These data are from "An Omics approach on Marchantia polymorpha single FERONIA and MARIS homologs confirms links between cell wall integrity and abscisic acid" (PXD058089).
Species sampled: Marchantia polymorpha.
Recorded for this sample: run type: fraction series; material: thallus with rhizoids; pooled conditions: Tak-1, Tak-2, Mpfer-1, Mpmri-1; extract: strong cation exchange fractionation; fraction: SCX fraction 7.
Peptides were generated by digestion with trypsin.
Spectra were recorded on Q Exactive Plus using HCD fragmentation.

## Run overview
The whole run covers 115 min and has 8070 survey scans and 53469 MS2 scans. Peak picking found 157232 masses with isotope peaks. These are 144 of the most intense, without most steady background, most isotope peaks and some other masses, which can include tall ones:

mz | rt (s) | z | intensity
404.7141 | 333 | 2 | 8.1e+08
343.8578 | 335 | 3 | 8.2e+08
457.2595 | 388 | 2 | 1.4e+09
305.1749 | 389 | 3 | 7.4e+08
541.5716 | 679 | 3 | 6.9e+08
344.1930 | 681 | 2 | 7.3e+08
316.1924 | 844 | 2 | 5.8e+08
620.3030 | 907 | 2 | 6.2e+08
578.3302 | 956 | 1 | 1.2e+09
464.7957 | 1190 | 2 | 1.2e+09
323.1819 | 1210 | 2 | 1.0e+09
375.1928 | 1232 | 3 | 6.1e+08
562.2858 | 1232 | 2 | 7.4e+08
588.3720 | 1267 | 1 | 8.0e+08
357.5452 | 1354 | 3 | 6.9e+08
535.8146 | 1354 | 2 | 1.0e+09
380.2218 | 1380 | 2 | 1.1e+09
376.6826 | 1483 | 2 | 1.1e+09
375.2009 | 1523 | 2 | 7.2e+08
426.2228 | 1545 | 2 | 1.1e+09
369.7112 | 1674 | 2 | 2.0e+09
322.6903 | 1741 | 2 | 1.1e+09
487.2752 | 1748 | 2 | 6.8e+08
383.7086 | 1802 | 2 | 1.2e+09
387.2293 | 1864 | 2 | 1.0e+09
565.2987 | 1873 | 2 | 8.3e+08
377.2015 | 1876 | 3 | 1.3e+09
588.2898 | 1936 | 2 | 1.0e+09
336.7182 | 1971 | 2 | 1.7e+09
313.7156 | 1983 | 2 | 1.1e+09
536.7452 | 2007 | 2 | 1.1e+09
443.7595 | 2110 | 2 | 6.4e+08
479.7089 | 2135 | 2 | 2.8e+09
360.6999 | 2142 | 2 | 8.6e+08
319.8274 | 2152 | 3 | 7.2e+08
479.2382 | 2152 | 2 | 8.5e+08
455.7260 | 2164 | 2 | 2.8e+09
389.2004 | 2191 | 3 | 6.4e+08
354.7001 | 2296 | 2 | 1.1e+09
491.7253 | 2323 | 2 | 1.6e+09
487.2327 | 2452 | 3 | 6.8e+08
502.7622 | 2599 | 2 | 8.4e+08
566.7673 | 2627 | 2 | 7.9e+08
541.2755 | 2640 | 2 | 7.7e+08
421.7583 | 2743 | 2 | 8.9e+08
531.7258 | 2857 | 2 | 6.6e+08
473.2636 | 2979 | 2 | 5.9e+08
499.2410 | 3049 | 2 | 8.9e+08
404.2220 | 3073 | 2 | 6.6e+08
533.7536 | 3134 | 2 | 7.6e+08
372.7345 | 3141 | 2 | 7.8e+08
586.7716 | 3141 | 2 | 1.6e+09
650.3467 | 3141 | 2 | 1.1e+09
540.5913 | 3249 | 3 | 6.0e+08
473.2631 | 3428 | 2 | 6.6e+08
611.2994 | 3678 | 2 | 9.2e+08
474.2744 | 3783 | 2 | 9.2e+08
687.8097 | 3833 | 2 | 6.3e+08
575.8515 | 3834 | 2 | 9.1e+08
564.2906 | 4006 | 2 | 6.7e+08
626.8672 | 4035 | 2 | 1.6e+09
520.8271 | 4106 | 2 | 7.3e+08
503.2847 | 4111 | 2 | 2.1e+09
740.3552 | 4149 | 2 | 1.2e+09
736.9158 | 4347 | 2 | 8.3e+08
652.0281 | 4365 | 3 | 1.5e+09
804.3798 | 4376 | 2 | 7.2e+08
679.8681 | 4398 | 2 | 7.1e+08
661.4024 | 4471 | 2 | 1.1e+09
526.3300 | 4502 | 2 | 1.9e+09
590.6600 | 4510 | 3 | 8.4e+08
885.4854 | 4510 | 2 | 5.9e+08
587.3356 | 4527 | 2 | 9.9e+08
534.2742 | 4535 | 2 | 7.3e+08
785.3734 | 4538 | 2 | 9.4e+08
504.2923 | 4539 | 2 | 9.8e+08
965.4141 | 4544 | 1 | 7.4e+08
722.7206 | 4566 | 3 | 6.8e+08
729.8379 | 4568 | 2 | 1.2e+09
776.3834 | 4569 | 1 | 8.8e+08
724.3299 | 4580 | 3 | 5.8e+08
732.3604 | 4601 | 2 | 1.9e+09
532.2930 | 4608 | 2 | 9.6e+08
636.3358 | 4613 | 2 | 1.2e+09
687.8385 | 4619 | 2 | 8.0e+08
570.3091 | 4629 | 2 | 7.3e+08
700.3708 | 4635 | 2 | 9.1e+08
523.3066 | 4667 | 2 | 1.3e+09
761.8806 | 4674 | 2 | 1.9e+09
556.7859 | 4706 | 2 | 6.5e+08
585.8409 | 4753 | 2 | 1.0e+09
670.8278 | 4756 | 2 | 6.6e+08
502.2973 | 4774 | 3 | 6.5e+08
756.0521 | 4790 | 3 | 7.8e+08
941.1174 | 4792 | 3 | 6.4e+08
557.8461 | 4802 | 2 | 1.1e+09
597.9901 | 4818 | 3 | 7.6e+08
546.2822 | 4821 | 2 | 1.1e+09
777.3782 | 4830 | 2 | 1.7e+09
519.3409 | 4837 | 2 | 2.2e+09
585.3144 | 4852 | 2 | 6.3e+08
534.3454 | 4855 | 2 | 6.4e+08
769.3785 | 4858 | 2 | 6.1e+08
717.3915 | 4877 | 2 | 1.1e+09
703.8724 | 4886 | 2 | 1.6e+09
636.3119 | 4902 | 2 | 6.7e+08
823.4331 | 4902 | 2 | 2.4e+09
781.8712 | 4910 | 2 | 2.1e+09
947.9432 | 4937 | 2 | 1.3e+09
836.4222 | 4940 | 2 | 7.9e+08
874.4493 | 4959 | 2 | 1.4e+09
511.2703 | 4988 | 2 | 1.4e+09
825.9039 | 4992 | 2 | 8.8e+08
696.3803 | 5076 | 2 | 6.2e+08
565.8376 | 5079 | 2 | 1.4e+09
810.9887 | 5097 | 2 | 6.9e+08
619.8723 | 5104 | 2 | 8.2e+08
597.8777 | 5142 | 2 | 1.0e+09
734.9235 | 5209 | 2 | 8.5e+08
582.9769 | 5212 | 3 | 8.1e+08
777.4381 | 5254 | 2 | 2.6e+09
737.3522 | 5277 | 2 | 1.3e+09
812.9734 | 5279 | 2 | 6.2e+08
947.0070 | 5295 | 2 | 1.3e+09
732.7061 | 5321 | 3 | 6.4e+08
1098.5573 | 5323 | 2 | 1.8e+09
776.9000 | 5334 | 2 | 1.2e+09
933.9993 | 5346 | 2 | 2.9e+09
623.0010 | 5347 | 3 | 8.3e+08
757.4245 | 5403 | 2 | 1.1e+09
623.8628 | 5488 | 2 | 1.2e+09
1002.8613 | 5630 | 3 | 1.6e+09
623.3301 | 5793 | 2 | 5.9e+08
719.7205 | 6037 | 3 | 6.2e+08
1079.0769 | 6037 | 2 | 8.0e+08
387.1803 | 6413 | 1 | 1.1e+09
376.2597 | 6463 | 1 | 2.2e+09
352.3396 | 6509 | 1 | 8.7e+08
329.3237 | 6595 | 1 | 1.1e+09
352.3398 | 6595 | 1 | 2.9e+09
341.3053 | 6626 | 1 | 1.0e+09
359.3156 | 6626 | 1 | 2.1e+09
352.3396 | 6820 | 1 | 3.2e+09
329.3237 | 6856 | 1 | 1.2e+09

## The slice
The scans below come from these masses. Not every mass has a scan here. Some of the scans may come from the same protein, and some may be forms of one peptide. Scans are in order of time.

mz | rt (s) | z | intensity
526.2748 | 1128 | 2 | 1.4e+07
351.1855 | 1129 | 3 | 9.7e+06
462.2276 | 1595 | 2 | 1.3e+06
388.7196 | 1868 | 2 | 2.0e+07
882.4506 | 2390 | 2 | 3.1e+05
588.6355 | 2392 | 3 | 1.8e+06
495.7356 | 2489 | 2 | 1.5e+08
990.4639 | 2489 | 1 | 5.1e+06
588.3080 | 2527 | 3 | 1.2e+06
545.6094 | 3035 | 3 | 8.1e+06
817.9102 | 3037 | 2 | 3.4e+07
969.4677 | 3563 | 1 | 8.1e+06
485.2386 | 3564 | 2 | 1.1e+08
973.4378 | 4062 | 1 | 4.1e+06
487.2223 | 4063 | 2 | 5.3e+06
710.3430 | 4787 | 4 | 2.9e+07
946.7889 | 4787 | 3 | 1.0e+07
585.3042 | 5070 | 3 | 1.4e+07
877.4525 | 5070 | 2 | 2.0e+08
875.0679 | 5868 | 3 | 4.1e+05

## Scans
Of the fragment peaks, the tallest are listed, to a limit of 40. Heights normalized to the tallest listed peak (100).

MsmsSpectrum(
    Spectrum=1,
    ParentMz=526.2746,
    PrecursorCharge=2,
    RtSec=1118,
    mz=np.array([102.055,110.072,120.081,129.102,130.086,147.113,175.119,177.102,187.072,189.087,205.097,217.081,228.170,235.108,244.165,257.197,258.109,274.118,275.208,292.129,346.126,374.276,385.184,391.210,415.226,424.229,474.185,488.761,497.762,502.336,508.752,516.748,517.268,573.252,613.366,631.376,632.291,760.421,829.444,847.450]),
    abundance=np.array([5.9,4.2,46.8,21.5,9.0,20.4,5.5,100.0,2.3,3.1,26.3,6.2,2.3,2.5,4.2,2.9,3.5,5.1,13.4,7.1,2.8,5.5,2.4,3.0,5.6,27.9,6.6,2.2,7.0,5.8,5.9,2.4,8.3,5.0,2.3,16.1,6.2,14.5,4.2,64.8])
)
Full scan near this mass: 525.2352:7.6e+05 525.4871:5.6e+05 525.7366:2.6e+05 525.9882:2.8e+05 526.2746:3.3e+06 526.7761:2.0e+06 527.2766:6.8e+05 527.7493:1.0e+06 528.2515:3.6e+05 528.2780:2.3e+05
Match: GFSEEQVKK
Match confidence: 99%
Source protein: glutamate synthase (ferredoxin) (AXG93_3217s1470, A0A176VWF3)
Interpreted peaks: {"102.06": "imm(E)", "120.08": "imm(F)", "129.10": "y(1)-H2O", "130.09": "y(1)-NH3", "147.11": "y(1)", "177.10": "a(2)", "189.09": "SE-CO internal", "205.10": "b(2)", "217.08": "SE internal", "228.17": "VK internal", "235.11": "FS internal", "257.20": "y(2)-H2O", "258.11": "EQ internal", "274.12": "b(3)-H2O", "275.21": "y(2)", "292.13": "b(3)", "346.13": "SEE internal", "374.28": "y(3)", "415.23": "y(7)-H2O 2+", "424.23": "y(7) 2+", "474.19": "SEEQ internal", "488.76": "y(8)-H2O 2+", "497.76": "y(8) 2+", "502.34": "y(4)", "517.27": "parent-H2O 2+", "613.37": "y(5)-H2O", "631.38": "y(5)", "760.42": "y(6)", "829.44": "y(7)-H2O", "847.45": "y(7)"}

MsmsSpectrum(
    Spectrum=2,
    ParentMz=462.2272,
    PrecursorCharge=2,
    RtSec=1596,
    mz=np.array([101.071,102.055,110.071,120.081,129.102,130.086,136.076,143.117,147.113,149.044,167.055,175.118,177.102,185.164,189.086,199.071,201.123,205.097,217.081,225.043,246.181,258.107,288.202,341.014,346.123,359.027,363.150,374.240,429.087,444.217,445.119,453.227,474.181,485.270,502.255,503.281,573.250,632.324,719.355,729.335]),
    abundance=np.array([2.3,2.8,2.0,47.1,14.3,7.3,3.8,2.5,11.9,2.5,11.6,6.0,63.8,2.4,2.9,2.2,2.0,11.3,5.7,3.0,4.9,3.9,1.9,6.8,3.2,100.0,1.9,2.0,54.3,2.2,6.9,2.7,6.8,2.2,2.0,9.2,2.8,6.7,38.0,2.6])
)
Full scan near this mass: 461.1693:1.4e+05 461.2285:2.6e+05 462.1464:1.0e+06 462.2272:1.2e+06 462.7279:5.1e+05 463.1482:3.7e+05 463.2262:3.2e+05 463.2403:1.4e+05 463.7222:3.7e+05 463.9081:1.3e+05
Relative to scan 1, the neutral mass is about 128.09 Da lighter. Recurring here: scan 1's b(2) and y(1). Moved by the same mass: that scan's y(3) to 246.18 (y(2) here), y(4) to 374.24 (y(3) here), y(5) to 503.28 (y(4) here), y(6) to 632.32 (y(5) here), y(7) to 719.36 (y(6) here).
Match: GFSEEQVK
Match confidence: 99%
Source protein: glutamate synthase (ferredoxin) (AXG93_3217s1470, A0A176VWF3)
Interpreted peaks: {"101.07": "imm(Q)", "102.06": "imm(E)", "120.08": "imm(F)", "129.10": "y(1)-H2O", "130.09": "y(1)-NH3", "147.11": "y(1)", "177.10": "a(2)", "189.09": "SE-CO internal", "199.07": "SE-H2O internal", "205.10": "b(2)", "217.08": "SE internal", "246.18": "y(2)", "258.11": "EQ internal", "346.12": "SEE internal", "374.24": "y(3)", "474.18": "SEEQ internal", "485.27": "y(4)-H2O", "503.28": "y(4)", "632.32": "y(5)", "719.36": "y(6)"}

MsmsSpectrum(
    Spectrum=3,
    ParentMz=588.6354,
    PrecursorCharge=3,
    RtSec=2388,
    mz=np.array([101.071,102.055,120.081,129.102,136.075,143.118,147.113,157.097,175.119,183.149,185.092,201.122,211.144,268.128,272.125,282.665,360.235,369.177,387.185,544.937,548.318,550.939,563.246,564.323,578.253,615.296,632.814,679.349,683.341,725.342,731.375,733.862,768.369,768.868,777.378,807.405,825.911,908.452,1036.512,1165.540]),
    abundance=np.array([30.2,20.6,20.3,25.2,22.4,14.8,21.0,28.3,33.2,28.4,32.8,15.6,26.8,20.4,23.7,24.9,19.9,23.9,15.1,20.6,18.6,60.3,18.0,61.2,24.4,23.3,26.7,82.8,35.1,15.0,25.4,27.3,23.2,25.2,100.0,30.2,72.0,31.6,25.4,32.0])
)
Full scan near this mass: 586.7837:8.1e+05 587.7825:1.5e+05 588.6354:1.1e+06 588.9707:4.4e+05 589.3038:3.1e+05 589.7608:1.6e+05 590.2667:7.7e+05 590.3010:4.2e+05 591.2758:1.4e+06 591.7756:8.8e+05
Match: IPSTTVEQTQN[+0.9840]NFRK
Match confidence: 99%
Source protein: glutamate synthase (ferredoxin) (AXG93_3217s1470, A0A176VWF3)
Interpreted peaks: {"101.07": "imm(Q)", "102.06": "imm(E)", "120.08": "imm(F)", "129.10": "y(1)-H2O", "147.11": "y(1)", "157.10": "PS-CO internal", "183.15": "a(2)", "185.09": "PS internal", "201.12": "TV internal", "211.14": "b(2)", "282.67": "y(4) 2+", "387.19": "PSTT internal", "550.94": "y(14) 3+", "564.32": "y(4)", "615.30": "PSTTVE internal", "632.81": "y(10) 2+", "679.35": "y(5)", "683.34": "y(11) 2+", "725.34": "y(12)-NH3 2+", "733.86": "y(12) 2+", "768.37": "y(13)-H2O 2+", "768.87": "y(13)-NH3 2+", "777.38": "y(13) 2+", "807.41": "y(6)", "825.91": "y(14) 2+", "908.45": "y(7)", "1036.51": "y(8)", "1165.54": "y(9)"}

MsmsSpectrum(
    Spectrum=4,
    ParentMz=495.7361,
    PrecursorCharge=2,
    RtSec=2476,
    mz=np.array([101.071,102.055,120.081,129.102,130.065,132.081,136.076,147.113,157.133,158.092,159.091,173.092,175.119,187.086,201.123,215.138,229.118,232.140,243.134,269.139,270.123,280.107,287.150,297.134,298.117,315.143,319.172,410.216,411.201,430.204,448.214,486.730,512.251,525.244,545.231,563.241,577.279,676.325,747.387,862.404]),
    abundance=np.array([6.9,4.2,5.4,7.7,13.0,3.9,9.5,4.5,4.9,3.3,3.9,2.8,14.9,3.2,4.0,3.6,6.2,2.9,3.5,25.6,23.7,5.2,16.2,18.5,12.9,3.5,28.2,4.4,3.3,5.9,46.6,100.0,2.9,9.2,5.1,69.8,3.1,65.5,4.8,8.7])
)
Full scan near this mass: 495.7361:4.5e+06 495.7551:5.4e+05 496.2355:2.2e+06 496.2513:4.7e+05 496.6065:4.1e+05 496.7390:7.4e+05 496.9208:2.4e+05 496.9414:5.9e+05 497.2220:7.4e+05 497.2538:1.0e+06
Match: QWLDEGSR
Match confidence: 99%
Source protein: glutamate synthase (ferredoxin) (AXG93_3217s1470, A0A176VWF3)
Interpreted peaks: {"101.07": "a(1)", "102.06": "imm(E)", "158.09": "y(1)-NH3", "159.09": "imm(W)", "175.12": "y(1)", "201.12": "LD-CO internal", "229.12": "LD internal", "287.15": "a(2)", "297.13": "b(2)-H2O", "298.12": "b(2)-NH3", "315.14": "b(2)", "319.17": "y(3)", "410.22": "b(3)-H2O", "411.20": "b(3)-NH3", "430.20": "y(4)-H2O", "448.21": "y(4)", "486.73": "parent-H2O 2+", "525.24": "b(4)-H2O", "545.23": "y(5)-H2O", "563.24": "y(5)", "676.33": "y(6)", "862.40": "y(7)"}

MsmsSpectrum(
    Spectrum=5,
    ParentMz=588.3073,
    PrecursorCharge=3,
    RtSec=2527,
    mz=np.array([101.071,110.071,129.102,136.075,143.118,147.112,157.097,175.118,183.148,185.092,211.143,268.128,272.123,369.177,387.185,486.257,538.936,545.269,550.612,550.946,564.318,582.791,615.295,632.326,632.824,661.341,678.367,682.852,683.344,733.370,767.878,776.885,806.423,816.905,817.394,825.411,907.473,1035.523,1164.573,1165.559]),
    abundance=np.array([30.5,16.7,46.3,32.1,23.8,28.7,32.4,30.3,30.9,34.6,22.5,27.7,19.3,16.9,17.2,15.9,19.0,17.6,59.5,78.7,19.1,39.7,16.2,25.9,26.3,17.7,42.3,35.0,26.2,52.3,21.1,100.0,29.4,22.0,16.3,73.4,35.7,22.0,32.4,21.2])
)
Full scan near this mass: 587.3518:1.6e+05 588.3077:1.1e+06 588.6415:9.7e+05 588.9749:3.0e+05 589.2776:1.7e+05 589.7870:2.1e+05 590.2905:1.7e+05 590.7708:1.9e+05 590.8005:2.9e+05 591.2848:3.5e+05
Relative to scan 3, the neutral mass is about 0.98 Da lighter. The peaks in common include scan 3's b(2), y(1) and y(4). Shifted by that mass: scan 3's y(5) to 678.37, y(6) to 806.42, y(7) to 907.47, y(8) to 1035.52, y(9) to 1164.57.
Match: IPSTTVEQTQNNFRK
Match confidence: 99%
Source protein: glutamate synthase (ferredoxin) (AXG93_3217s1470, A0A176VWF3)
Interpreted peaks: {"101.07": "imm(Q)", "129.10": "y(1)-H2O", "147.11": "y(1)", "157.10": "PS-CO internal", "183.15": "a(2)", "185.09": "PS internal", "211.14": "b(2)", "387.19": "PSTT internal", "486.26": "PSTTV internal", "550.61": "y(14) 3+", "550.95": "y(14) 3+ 13C", "564.32": "y(4)", "582.79": "y(9) 2+", "615.30": "PSTTVE internal", "632.33": "y(10) 2+", "632.82": "y(10) 2+ 13C", "661.34": "y(5)-NH3", "678.37": "y(5)", "682.85": "y(11) 2+", "733.37": "y(12) 2+", "767.88": "y(13)-H2O 2+", "776.89": "y(13) 2+", "806.42": "y(6)", "816.91": "y(14)-NH3 2+", "825.41": "y(14) 2+", "907.47": "y(7)", "1035.52": "y(8)", "1164.57": "y(9)"}

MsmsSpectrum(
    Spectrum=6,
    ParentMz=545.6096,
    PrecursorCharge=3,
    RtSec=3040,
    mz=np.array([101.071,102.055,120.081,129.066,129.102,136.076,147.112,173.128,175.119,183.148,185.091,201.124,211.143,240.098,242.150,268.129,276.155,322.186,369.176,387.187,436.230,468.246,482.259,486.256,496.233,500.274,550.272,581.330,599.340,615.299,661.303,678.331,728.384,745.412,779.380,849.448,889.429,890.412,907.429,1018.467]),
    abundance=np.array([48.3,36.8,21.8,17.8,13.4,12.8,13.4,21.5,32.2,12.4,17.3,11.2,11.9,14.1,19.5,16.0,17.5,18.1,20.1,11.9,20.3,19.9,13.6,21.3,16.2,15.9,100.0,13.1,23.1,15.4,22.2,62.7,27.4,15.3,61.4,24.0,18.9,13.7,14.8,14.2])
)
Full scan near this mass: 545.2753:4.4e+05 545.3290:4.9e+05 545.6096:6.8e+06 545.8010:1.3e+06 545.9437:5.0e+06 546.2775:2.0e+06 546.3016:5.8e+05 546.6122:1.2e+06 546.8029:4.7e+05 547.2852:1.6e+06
Against scan 5, this peptide measures about 128.09 Da lighter. Recurring here: scan 5's b(2). Moved by the same mass: scan 5's y(4) to 436.23 (y(3) here), y(5) to 550.27 (y(4) here), y(6) to 678.33 (y(5) here), y(7) to 779.38 (y(6) here), y(8) to 907.43 (y(7) here).
Match: IPSTTVEQTQNNFR
Match confidence: 99%
Source protein: glutamate synthase (ferredoxin) (AXG93_3217s1470, A0A176VWF3)
Interpreted peaks: {"101.07": "imm(Q)", "102.06": "imm(E)", "120.08": "imm(F)", "173.13": "TV-CO internal", "175.12": "y(1)", "183.15": "a(2)", "185.09": "PS internal", "201.12": "TV internal", "211.14": "b(2)", "322.19": "y(2)", "387.19": "PSTT internal", "436.23": "y(3)", "482.26": "b(5)-H2O", "486.26": "PSTTV internal", "500.27": "b(5)", "550.27": "y(4)", "581.33": "b(6)-H2O", "599.34": "b(6)", "615.30": "PSTTVE internal", "661.30": "y(5)-NH3", "678.33": "y(5)", "728.38": "b(7)", "779.38": "y(6)", "889.43": "y(7)-H2O", "890.41": "y(7)-NH3", "907.43": "y(7)", "1018.47": "y(8)-H2O"}

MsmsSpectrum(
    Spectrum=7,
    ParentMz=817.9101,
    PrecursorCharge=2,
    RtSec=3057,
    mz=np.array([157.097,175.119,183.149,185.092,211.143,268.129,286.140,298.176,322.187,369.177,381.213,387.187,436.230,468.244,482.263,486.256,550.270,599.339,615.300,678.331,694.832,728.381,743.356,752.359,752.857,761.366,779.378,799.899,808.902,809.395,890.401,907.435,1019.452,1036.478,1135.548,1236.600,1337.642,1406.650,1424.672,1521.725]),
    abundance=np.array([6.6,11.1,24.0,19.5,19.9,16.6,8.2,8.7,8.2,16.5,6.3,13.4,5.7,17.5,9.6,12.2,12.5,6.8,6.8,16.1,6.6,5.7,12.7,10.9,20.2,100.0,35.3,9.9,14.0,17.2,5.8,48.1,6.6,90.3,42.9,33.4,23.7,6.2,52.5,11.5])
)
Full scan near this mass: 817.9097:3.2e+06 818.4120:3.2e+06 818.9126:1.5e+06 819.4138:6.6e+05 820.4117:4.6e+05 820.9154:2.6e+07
Same neutral mass as scan 6, at another charge and at about the same time. The peaks in common include that scan's b(7), y(1), y(2), y(3), y(4), y(5), y(6) and y(7).
Match: IPSTTVEQTQNNFR
Match confidence: 99%
Source protein: glutamate synthase (ferredoxin) (AXG93_3217s1470, A0A176VWF3)
Interpreted peaks: {"157.10": "PS-CO internal", "175.12": "y(1)", "183.15": "a(2)", "185.09": "PS internal", "211.14": "b(2)", "268.13": "PST-H2O internal", "286.14": "PST internal", "298.18": "b(3)", "322.19": "y(2)", "381.21": "b(4)-H2O", "387.19": "PSTT internal", "436.23": "y(3)", "482.26": "b(5)-H2O", "486.26": "PSTTV internal", "550.27": "y(4)", "599.34": "b(6)", "615.30": "PSTTVE internal", "678.33": "y(5)", "728.38": "b(7)", "752.36": "y(13)-H2O 2+", "752.86": "y(13)-NH3 2+", "761.37": "y(13) 2+", "779.38": "y(6)", "808.90": "parent-H2O 2+", "809.40": "parent-NH3 2+", "907.44": "y(7)", "1019.45": "y(8)-NH3", "1036.48": "y(8)", "1135.55": "y(9)", "1236.60": "y(10)", "1337.64": "y(11)", "1424.67": "y(12)", "1521.73": "y(13)"}

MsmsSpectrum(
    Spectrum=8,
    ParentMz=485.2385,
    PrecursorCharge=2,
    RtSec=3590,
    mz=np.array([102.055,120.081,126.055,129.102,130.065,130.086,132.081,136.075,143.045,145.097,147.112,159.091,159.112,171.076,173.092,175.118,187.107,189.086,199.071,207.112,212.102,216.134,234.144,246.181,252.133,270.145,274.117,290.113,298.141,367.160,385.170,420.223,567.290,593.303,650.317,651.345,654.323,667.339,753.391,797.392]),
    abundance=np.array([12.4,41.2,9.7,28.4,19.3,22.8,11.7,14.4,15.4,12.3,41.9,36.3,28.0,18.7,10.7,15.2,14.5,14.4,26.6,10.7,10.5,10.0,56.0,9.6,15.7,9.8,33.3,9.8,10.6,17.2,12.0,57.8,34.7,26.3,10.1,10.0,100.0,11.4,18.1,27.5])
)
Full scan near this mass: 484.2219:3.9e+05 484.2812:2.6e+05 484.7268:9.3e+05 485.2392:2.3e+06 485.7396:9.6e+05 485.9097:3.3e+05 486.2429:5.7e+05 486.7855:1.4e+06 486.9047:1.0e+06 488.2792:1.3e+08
Match: ESVSFWSK
Match confidence: 99%
Source protein: glutamate synthase (ferredoxin) (AXG93_3217s1470, A0A176VWF3)
Interpreted peaks: {"102.06": "a(1)", "120.08": "imm(F)", "129.10": "y(1)-H2O", "130.09": "y(1)-NH3", "147.11": "y(1)", "159.09": "imm(W)", "159.11": "SV-CO internal", "187.11": "SV internal", "189.09": "a(2)", "199.07": "b(2)-H2O", "216.13": "y(2)-H2O", "234.14": "y(2)", "274.12": "WS internal", "298.14": "b(3)-H2O", "385.17": "b(4)-H2O", "420.22": "y(3)", "567.29": "y(4)", "654.32": "y(5)", "753.39": "y(6)"}

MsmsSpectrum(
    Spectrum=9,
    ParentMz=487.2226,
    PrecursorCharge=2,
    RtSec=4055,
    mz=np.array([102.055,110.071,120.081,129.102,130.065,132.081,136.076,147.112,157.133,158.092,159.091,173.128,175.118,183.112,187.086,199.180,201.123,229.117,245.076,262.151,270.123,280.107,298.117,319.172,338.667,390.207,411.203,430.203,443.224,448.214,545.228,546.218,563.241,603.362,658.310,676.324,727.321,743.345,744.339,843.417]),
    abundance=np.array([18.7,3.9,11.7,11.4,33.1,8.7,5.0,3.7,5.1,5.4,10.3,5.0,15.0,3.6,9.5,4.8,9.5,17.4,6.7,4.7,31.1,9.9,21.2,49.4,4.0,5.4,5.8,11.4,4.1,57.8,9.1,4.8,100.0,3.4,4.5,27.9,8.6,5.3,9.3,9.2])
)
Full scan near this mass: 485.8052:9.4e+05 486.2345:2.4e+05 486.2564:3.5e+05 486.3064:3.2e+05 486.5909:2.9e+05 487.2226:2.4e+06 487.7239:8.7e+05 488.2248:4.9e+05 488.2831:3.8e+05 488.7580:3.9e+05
Against scan 4, the neutral mass is about 17.03 Da lighter. The peaks in common include scan 4's y(1), y(3), y(4), y(5) and y(6). Moved by the same mass: that scan's b(2) to 298.12.
Match: [-17.0265]-QWLDEGSR
Match confidence: 99%
Source protein: glutamate synthase (ferredoxin) (AXG93_3217s1470, A0A176VWF3)
Interpreted peaks: {"102.06": "imm(E)", "158.09": "y(1)-NH3", "159.09": "imm(W)", "175.12": "y(1)", "201.12": "LD-CO internal", "229.12": "LD internal", "245.08": "DE internal", "262.15": "y(2)", "270.12": "a(2)", "280.11": "b(2)-H2O", "298.12": "b(2)", "319.17": "y(3)", "338.67": "y(6) 2+", "411.20": "b(3)", "430.20": "y(4)-H2O", "448.21": "y(4)", "545.23": "y(5)-H2O", "546.22": "y(5)-NH3", "563.24": "y(5)", "658.31": "y(6)-H2O", "676.32": "y(6)"}

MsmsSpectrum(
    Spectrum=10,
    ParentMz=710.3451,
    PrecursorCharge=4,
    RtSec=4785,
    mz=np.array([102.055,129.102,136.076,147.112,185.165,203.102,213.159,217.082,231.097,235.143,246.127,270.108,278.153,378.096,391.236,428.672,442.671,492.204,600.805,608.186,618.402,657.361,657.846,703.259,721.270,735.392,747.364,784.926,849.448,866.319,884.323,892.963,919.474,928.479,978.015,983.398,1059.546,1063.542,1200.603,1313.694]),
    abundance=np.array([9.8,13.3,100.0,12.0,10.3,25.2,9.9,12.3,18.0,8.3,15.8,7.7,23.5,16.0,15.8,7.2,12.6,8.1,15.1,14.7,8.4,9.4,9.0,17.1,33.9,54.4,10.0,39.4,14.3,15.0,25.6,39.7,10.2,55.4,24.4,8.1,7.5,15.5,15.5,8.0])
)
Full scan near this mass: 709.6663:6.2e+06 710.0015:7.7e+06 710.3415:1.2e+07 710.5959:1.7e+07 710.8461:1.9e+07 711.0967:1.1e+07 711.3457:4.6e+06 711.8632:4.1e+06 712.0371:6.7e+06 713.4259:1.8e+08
Match: TEDDM[+15.9949]LYVASEVGVLHSNEDKVIMK
Match confidence: 99%
Source protein: glutamate synthase (ferredoxin) (AXG93_3217s1470, A0A176VWF3)
Interpreted peaks: {"102.06": "imm(E)", "129.10": "y(1)-H2O", "136.08": "imm(Y)", "147.11": "y(1)", "185.17": "VL-CO internal", "203.10": "a(2)", "213.16": "VL internal", "217.08": "SE internal", "231.10": "b(2)", "278.15": "y(2)", "378.10": "DDM[+15.9949] internal", "391.24": "y(3)", "600.81": "y(10) 2+", "608.19": "b(5)", "618.40": "y(5)", "703.26": "b(6)-H2O", "721.27": "b(6)", "735.39": "y(13) 2+", "784.93": "y(14) 2+", "849.45": "y(15) 2+", "866.32": "b(7)-H2O", "892.96": "y(16) 2+", "919.47": "y(17)-H2O 2+", "928.48": "y(17) 2+", "978.02": "y(18) 2+", "983.40": "b(8)", "1059.55": "y(19) 2+", "1063.54": "y(9)", "1200.60": "y(10)", "1313.69": "y(11)"}

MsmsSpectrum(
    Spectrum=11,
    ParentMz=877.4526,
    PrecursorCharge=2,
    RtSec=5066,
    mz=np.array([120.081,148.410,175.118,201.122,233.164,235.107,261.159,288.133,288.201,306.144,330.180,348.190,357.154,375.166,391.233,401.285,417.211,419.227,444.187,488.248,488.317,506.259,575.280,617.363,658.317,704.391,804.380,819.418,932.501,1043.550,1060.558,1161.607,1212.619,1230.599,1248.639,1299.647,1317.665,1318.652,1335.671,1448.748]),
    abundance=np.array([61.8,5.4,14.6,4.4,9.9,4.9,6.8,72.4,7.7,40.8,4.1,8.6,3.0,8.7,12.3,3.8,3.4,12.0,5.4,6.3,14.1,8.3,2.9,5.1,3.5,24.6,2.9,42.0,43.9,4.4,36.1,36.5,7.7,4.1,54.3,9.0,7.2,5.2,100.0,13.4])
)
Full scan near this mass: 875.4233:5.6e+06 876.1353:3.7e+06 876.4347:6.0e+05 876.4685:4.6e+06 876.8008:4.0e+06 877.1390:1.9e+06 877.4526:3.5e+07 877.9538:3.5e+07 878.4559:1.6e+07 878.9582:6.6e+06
Match: ASFLSSTQLDSESLLR
Match confidence: 99%
Source protein: glutamate synthase (ferredoxin) (AXG93_3217s1470, A0A176VWF3)
Interpreted peaks: {"120.08": "imm(F)", "175.12": "y(1)", "201.12": "LS internal", "233.16": "FL-CO internal", "235.11": "SF internal", "261.16": "FL internal", "288.13": "b(3)-H2O", "288.20": "y(2)", "306.14": "b(3)", "330.18": "SFL-H2O internal", "348.19": "SFL internal", "391.23": "a(4)", "401.29": "y(3)", "419.23": "b(4)", "488.25": "b(5)-H2O", "488.32": "y(4)", "506.26": "b(5)", "575.28": "b(6)-H2O", "617.36": "y(5)", "704.39": "y(6)", "804.38": "b(8)-H2O", "819.42": "y(7)", "932.50": "y(8)", "1060.56": "y(9)", "1161.61": "y(10)", "1248.64": "y(11)", "1317.67": "y(12)-H2O", "1318.65": "y(12)-NH3", "1335.67": "y(12)", "1448.75": "y(13)"}

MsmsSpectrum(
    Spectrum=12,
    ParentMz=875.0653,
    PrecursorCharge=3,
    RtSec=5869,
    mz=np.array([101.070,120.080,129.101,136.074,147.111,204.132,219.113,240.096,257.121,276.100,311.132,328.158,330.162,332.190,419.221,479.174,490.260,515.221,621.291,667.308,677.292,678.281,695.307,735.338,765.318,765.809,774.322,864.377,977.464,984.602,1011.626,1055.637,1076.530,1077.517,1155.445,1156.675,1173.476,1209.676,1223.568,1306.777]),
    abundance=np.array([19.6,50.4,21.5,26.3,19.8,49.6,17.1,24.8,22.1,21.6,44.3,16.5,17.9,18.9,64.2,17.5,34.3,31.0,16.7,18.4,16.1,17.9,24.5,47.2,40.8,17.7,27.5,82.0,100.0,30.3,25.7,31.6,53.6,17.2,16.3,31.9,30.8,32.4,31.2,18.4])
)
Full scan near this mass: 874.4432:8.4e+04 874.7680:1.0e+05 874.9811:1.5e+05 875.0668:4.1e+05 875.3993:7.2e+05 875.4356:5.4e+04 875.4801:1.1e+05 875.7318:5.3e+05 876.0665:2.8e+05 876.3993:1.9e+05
Match: QQAFGYSFEDVQM[+15.9949]VIENMASQGK
Match confidence: 99%
Source protein: glutamate synthase (ferredoxin) (AXG93_3217s1470, A0A176VWF3)
Interpreted peaks: {"101.07": "a(1)", "120.08": "imm(F)", "129.10": "y(1)-H2O", "136.07": "imm(Y)", "147.11": "y(1)", "204.13": "y(2)", "219.11": "AF internal", "240.10": "b(2)-NH3", "257.12": "b(2)", "276.10": "QM[+15.9949] internal", "311.13": "b(3)-NH3", "328.16": "b(3)", "332.19": "y(3)", "419.22": "y(4)", "479.17": "SFED internal", "490.26": "y(5)", "515.22": "b(5)-NH3", "621.29": "y(6)", "667.31": "y(12)-H2O 2+", "677.29": "b(6)-H2O", "678.28": "b(6)-NH3", "695.31": "b(6)", "735.34": "y(7)", "765.32": "b(7)-NH3", "864.38": "y(8)", "977.46": "y(9)", "1076.53": "y(10)", "1173.48": "b(10)", "1223.57": "y(11)"}

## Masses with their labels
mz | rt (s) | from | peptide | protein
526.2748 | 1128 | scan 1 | GFSEEQVKK | glutamate synthase (ferredoxin) (A0A176VWF3)
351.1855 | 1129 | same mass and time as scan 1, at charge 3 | GFSEEQVKK | glutamate synthase (ferredoxin) (A0A176VWF3)
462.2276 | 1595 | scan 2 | GFSEEQVK | glutamate synthase (ferredoxin) (A0A176VWF3)
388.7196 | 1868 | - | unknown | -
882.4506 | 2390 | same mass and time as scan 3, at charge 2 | IPSTTVEQTQN[+0.9840]NFRK | glutamate synthase (ferredoxin) (A0A176VWF3)
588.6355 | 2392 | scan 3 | IPSTTVEQTQN[+0.9840]NFRK | glutamate synthase (ferredoxin) (A0A176VWF3)
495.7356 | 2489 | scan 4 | QWLDEGSR | glutamate synthase (ferredoxin) (A0A176VWF3)
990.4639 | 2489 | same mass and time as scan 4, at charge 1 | QWLDEGSR | glutamate synthase (ferredoxin) (A0A176VWF3)
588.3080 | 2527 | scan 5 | IPSTTVEQTQNNFRK | glutamate synthase (ferredoxin) (A0A176VWF3)
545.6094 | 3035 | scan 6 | IPSTTVEQTQNNFR | glutamate synthase (ferredoxin) (A0A176VWF3)
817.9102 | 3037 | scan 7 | IPSTTVEQTQNNFR | glutamate synthase (ferredoxin) (A0A176VWF3)
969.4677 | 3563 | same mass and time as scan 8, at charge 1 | ESVSFWSK | glutamate synthase (ferredoxin) (A0A176VWF3)
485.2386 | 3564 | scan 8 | ESVSFWSK | glutamate synthase (ferredoxin) (A0A176VWF3)
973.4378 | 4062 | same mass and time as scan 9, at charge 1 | [-17.0265]-QWLDEGSR | glutamate synthase (ferredoxin) (A0A176VWF3)
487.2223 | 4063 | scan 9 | [-17.0265]-QWLDEGSR | glutamate synthase (ferredoxin) (A0A176VWF3)
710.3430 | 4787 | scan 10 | TEDDM[+15.9949]LYVASEVGVLHSNEDKVIMK | glutamate synthase (ferredoxin) (A0A176VWF3)
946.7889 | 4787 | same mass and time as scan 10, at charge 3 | TEDDM[+15.9949]LYVASEVGVLHSNEDKVIMK | glutamate synthase (ferredoxin) (A0A176VWF3)
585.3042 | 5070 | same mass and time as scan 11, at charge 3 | ASFLSSTQLDSESLLR | glutamate synthase (ferredoxin) (A0A176VWF3)
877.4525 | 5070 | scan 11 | ASFLSSTQLDSESLLR | glutamate synthase (ferredoxin) (A0A176VWF3)
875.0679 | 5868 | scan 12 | QQAFGYSFEDVQM[+15.9949]VIENMASQGK | glutamate synthase (ferredoxin) (A0A176VWF3)

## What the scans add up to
- Scans 1, 2, 3, 4, 5, 6, 7, 8, 9, 10, 11 and 12: 9 peptides of glutamate synthase (ferredoxin) (AXG93_3217s1470, A0A176VWF3). These scans cover residues 488-512, 548-555, 560-575, 577-599, 822-836 and 895-911 of its 1641 residues.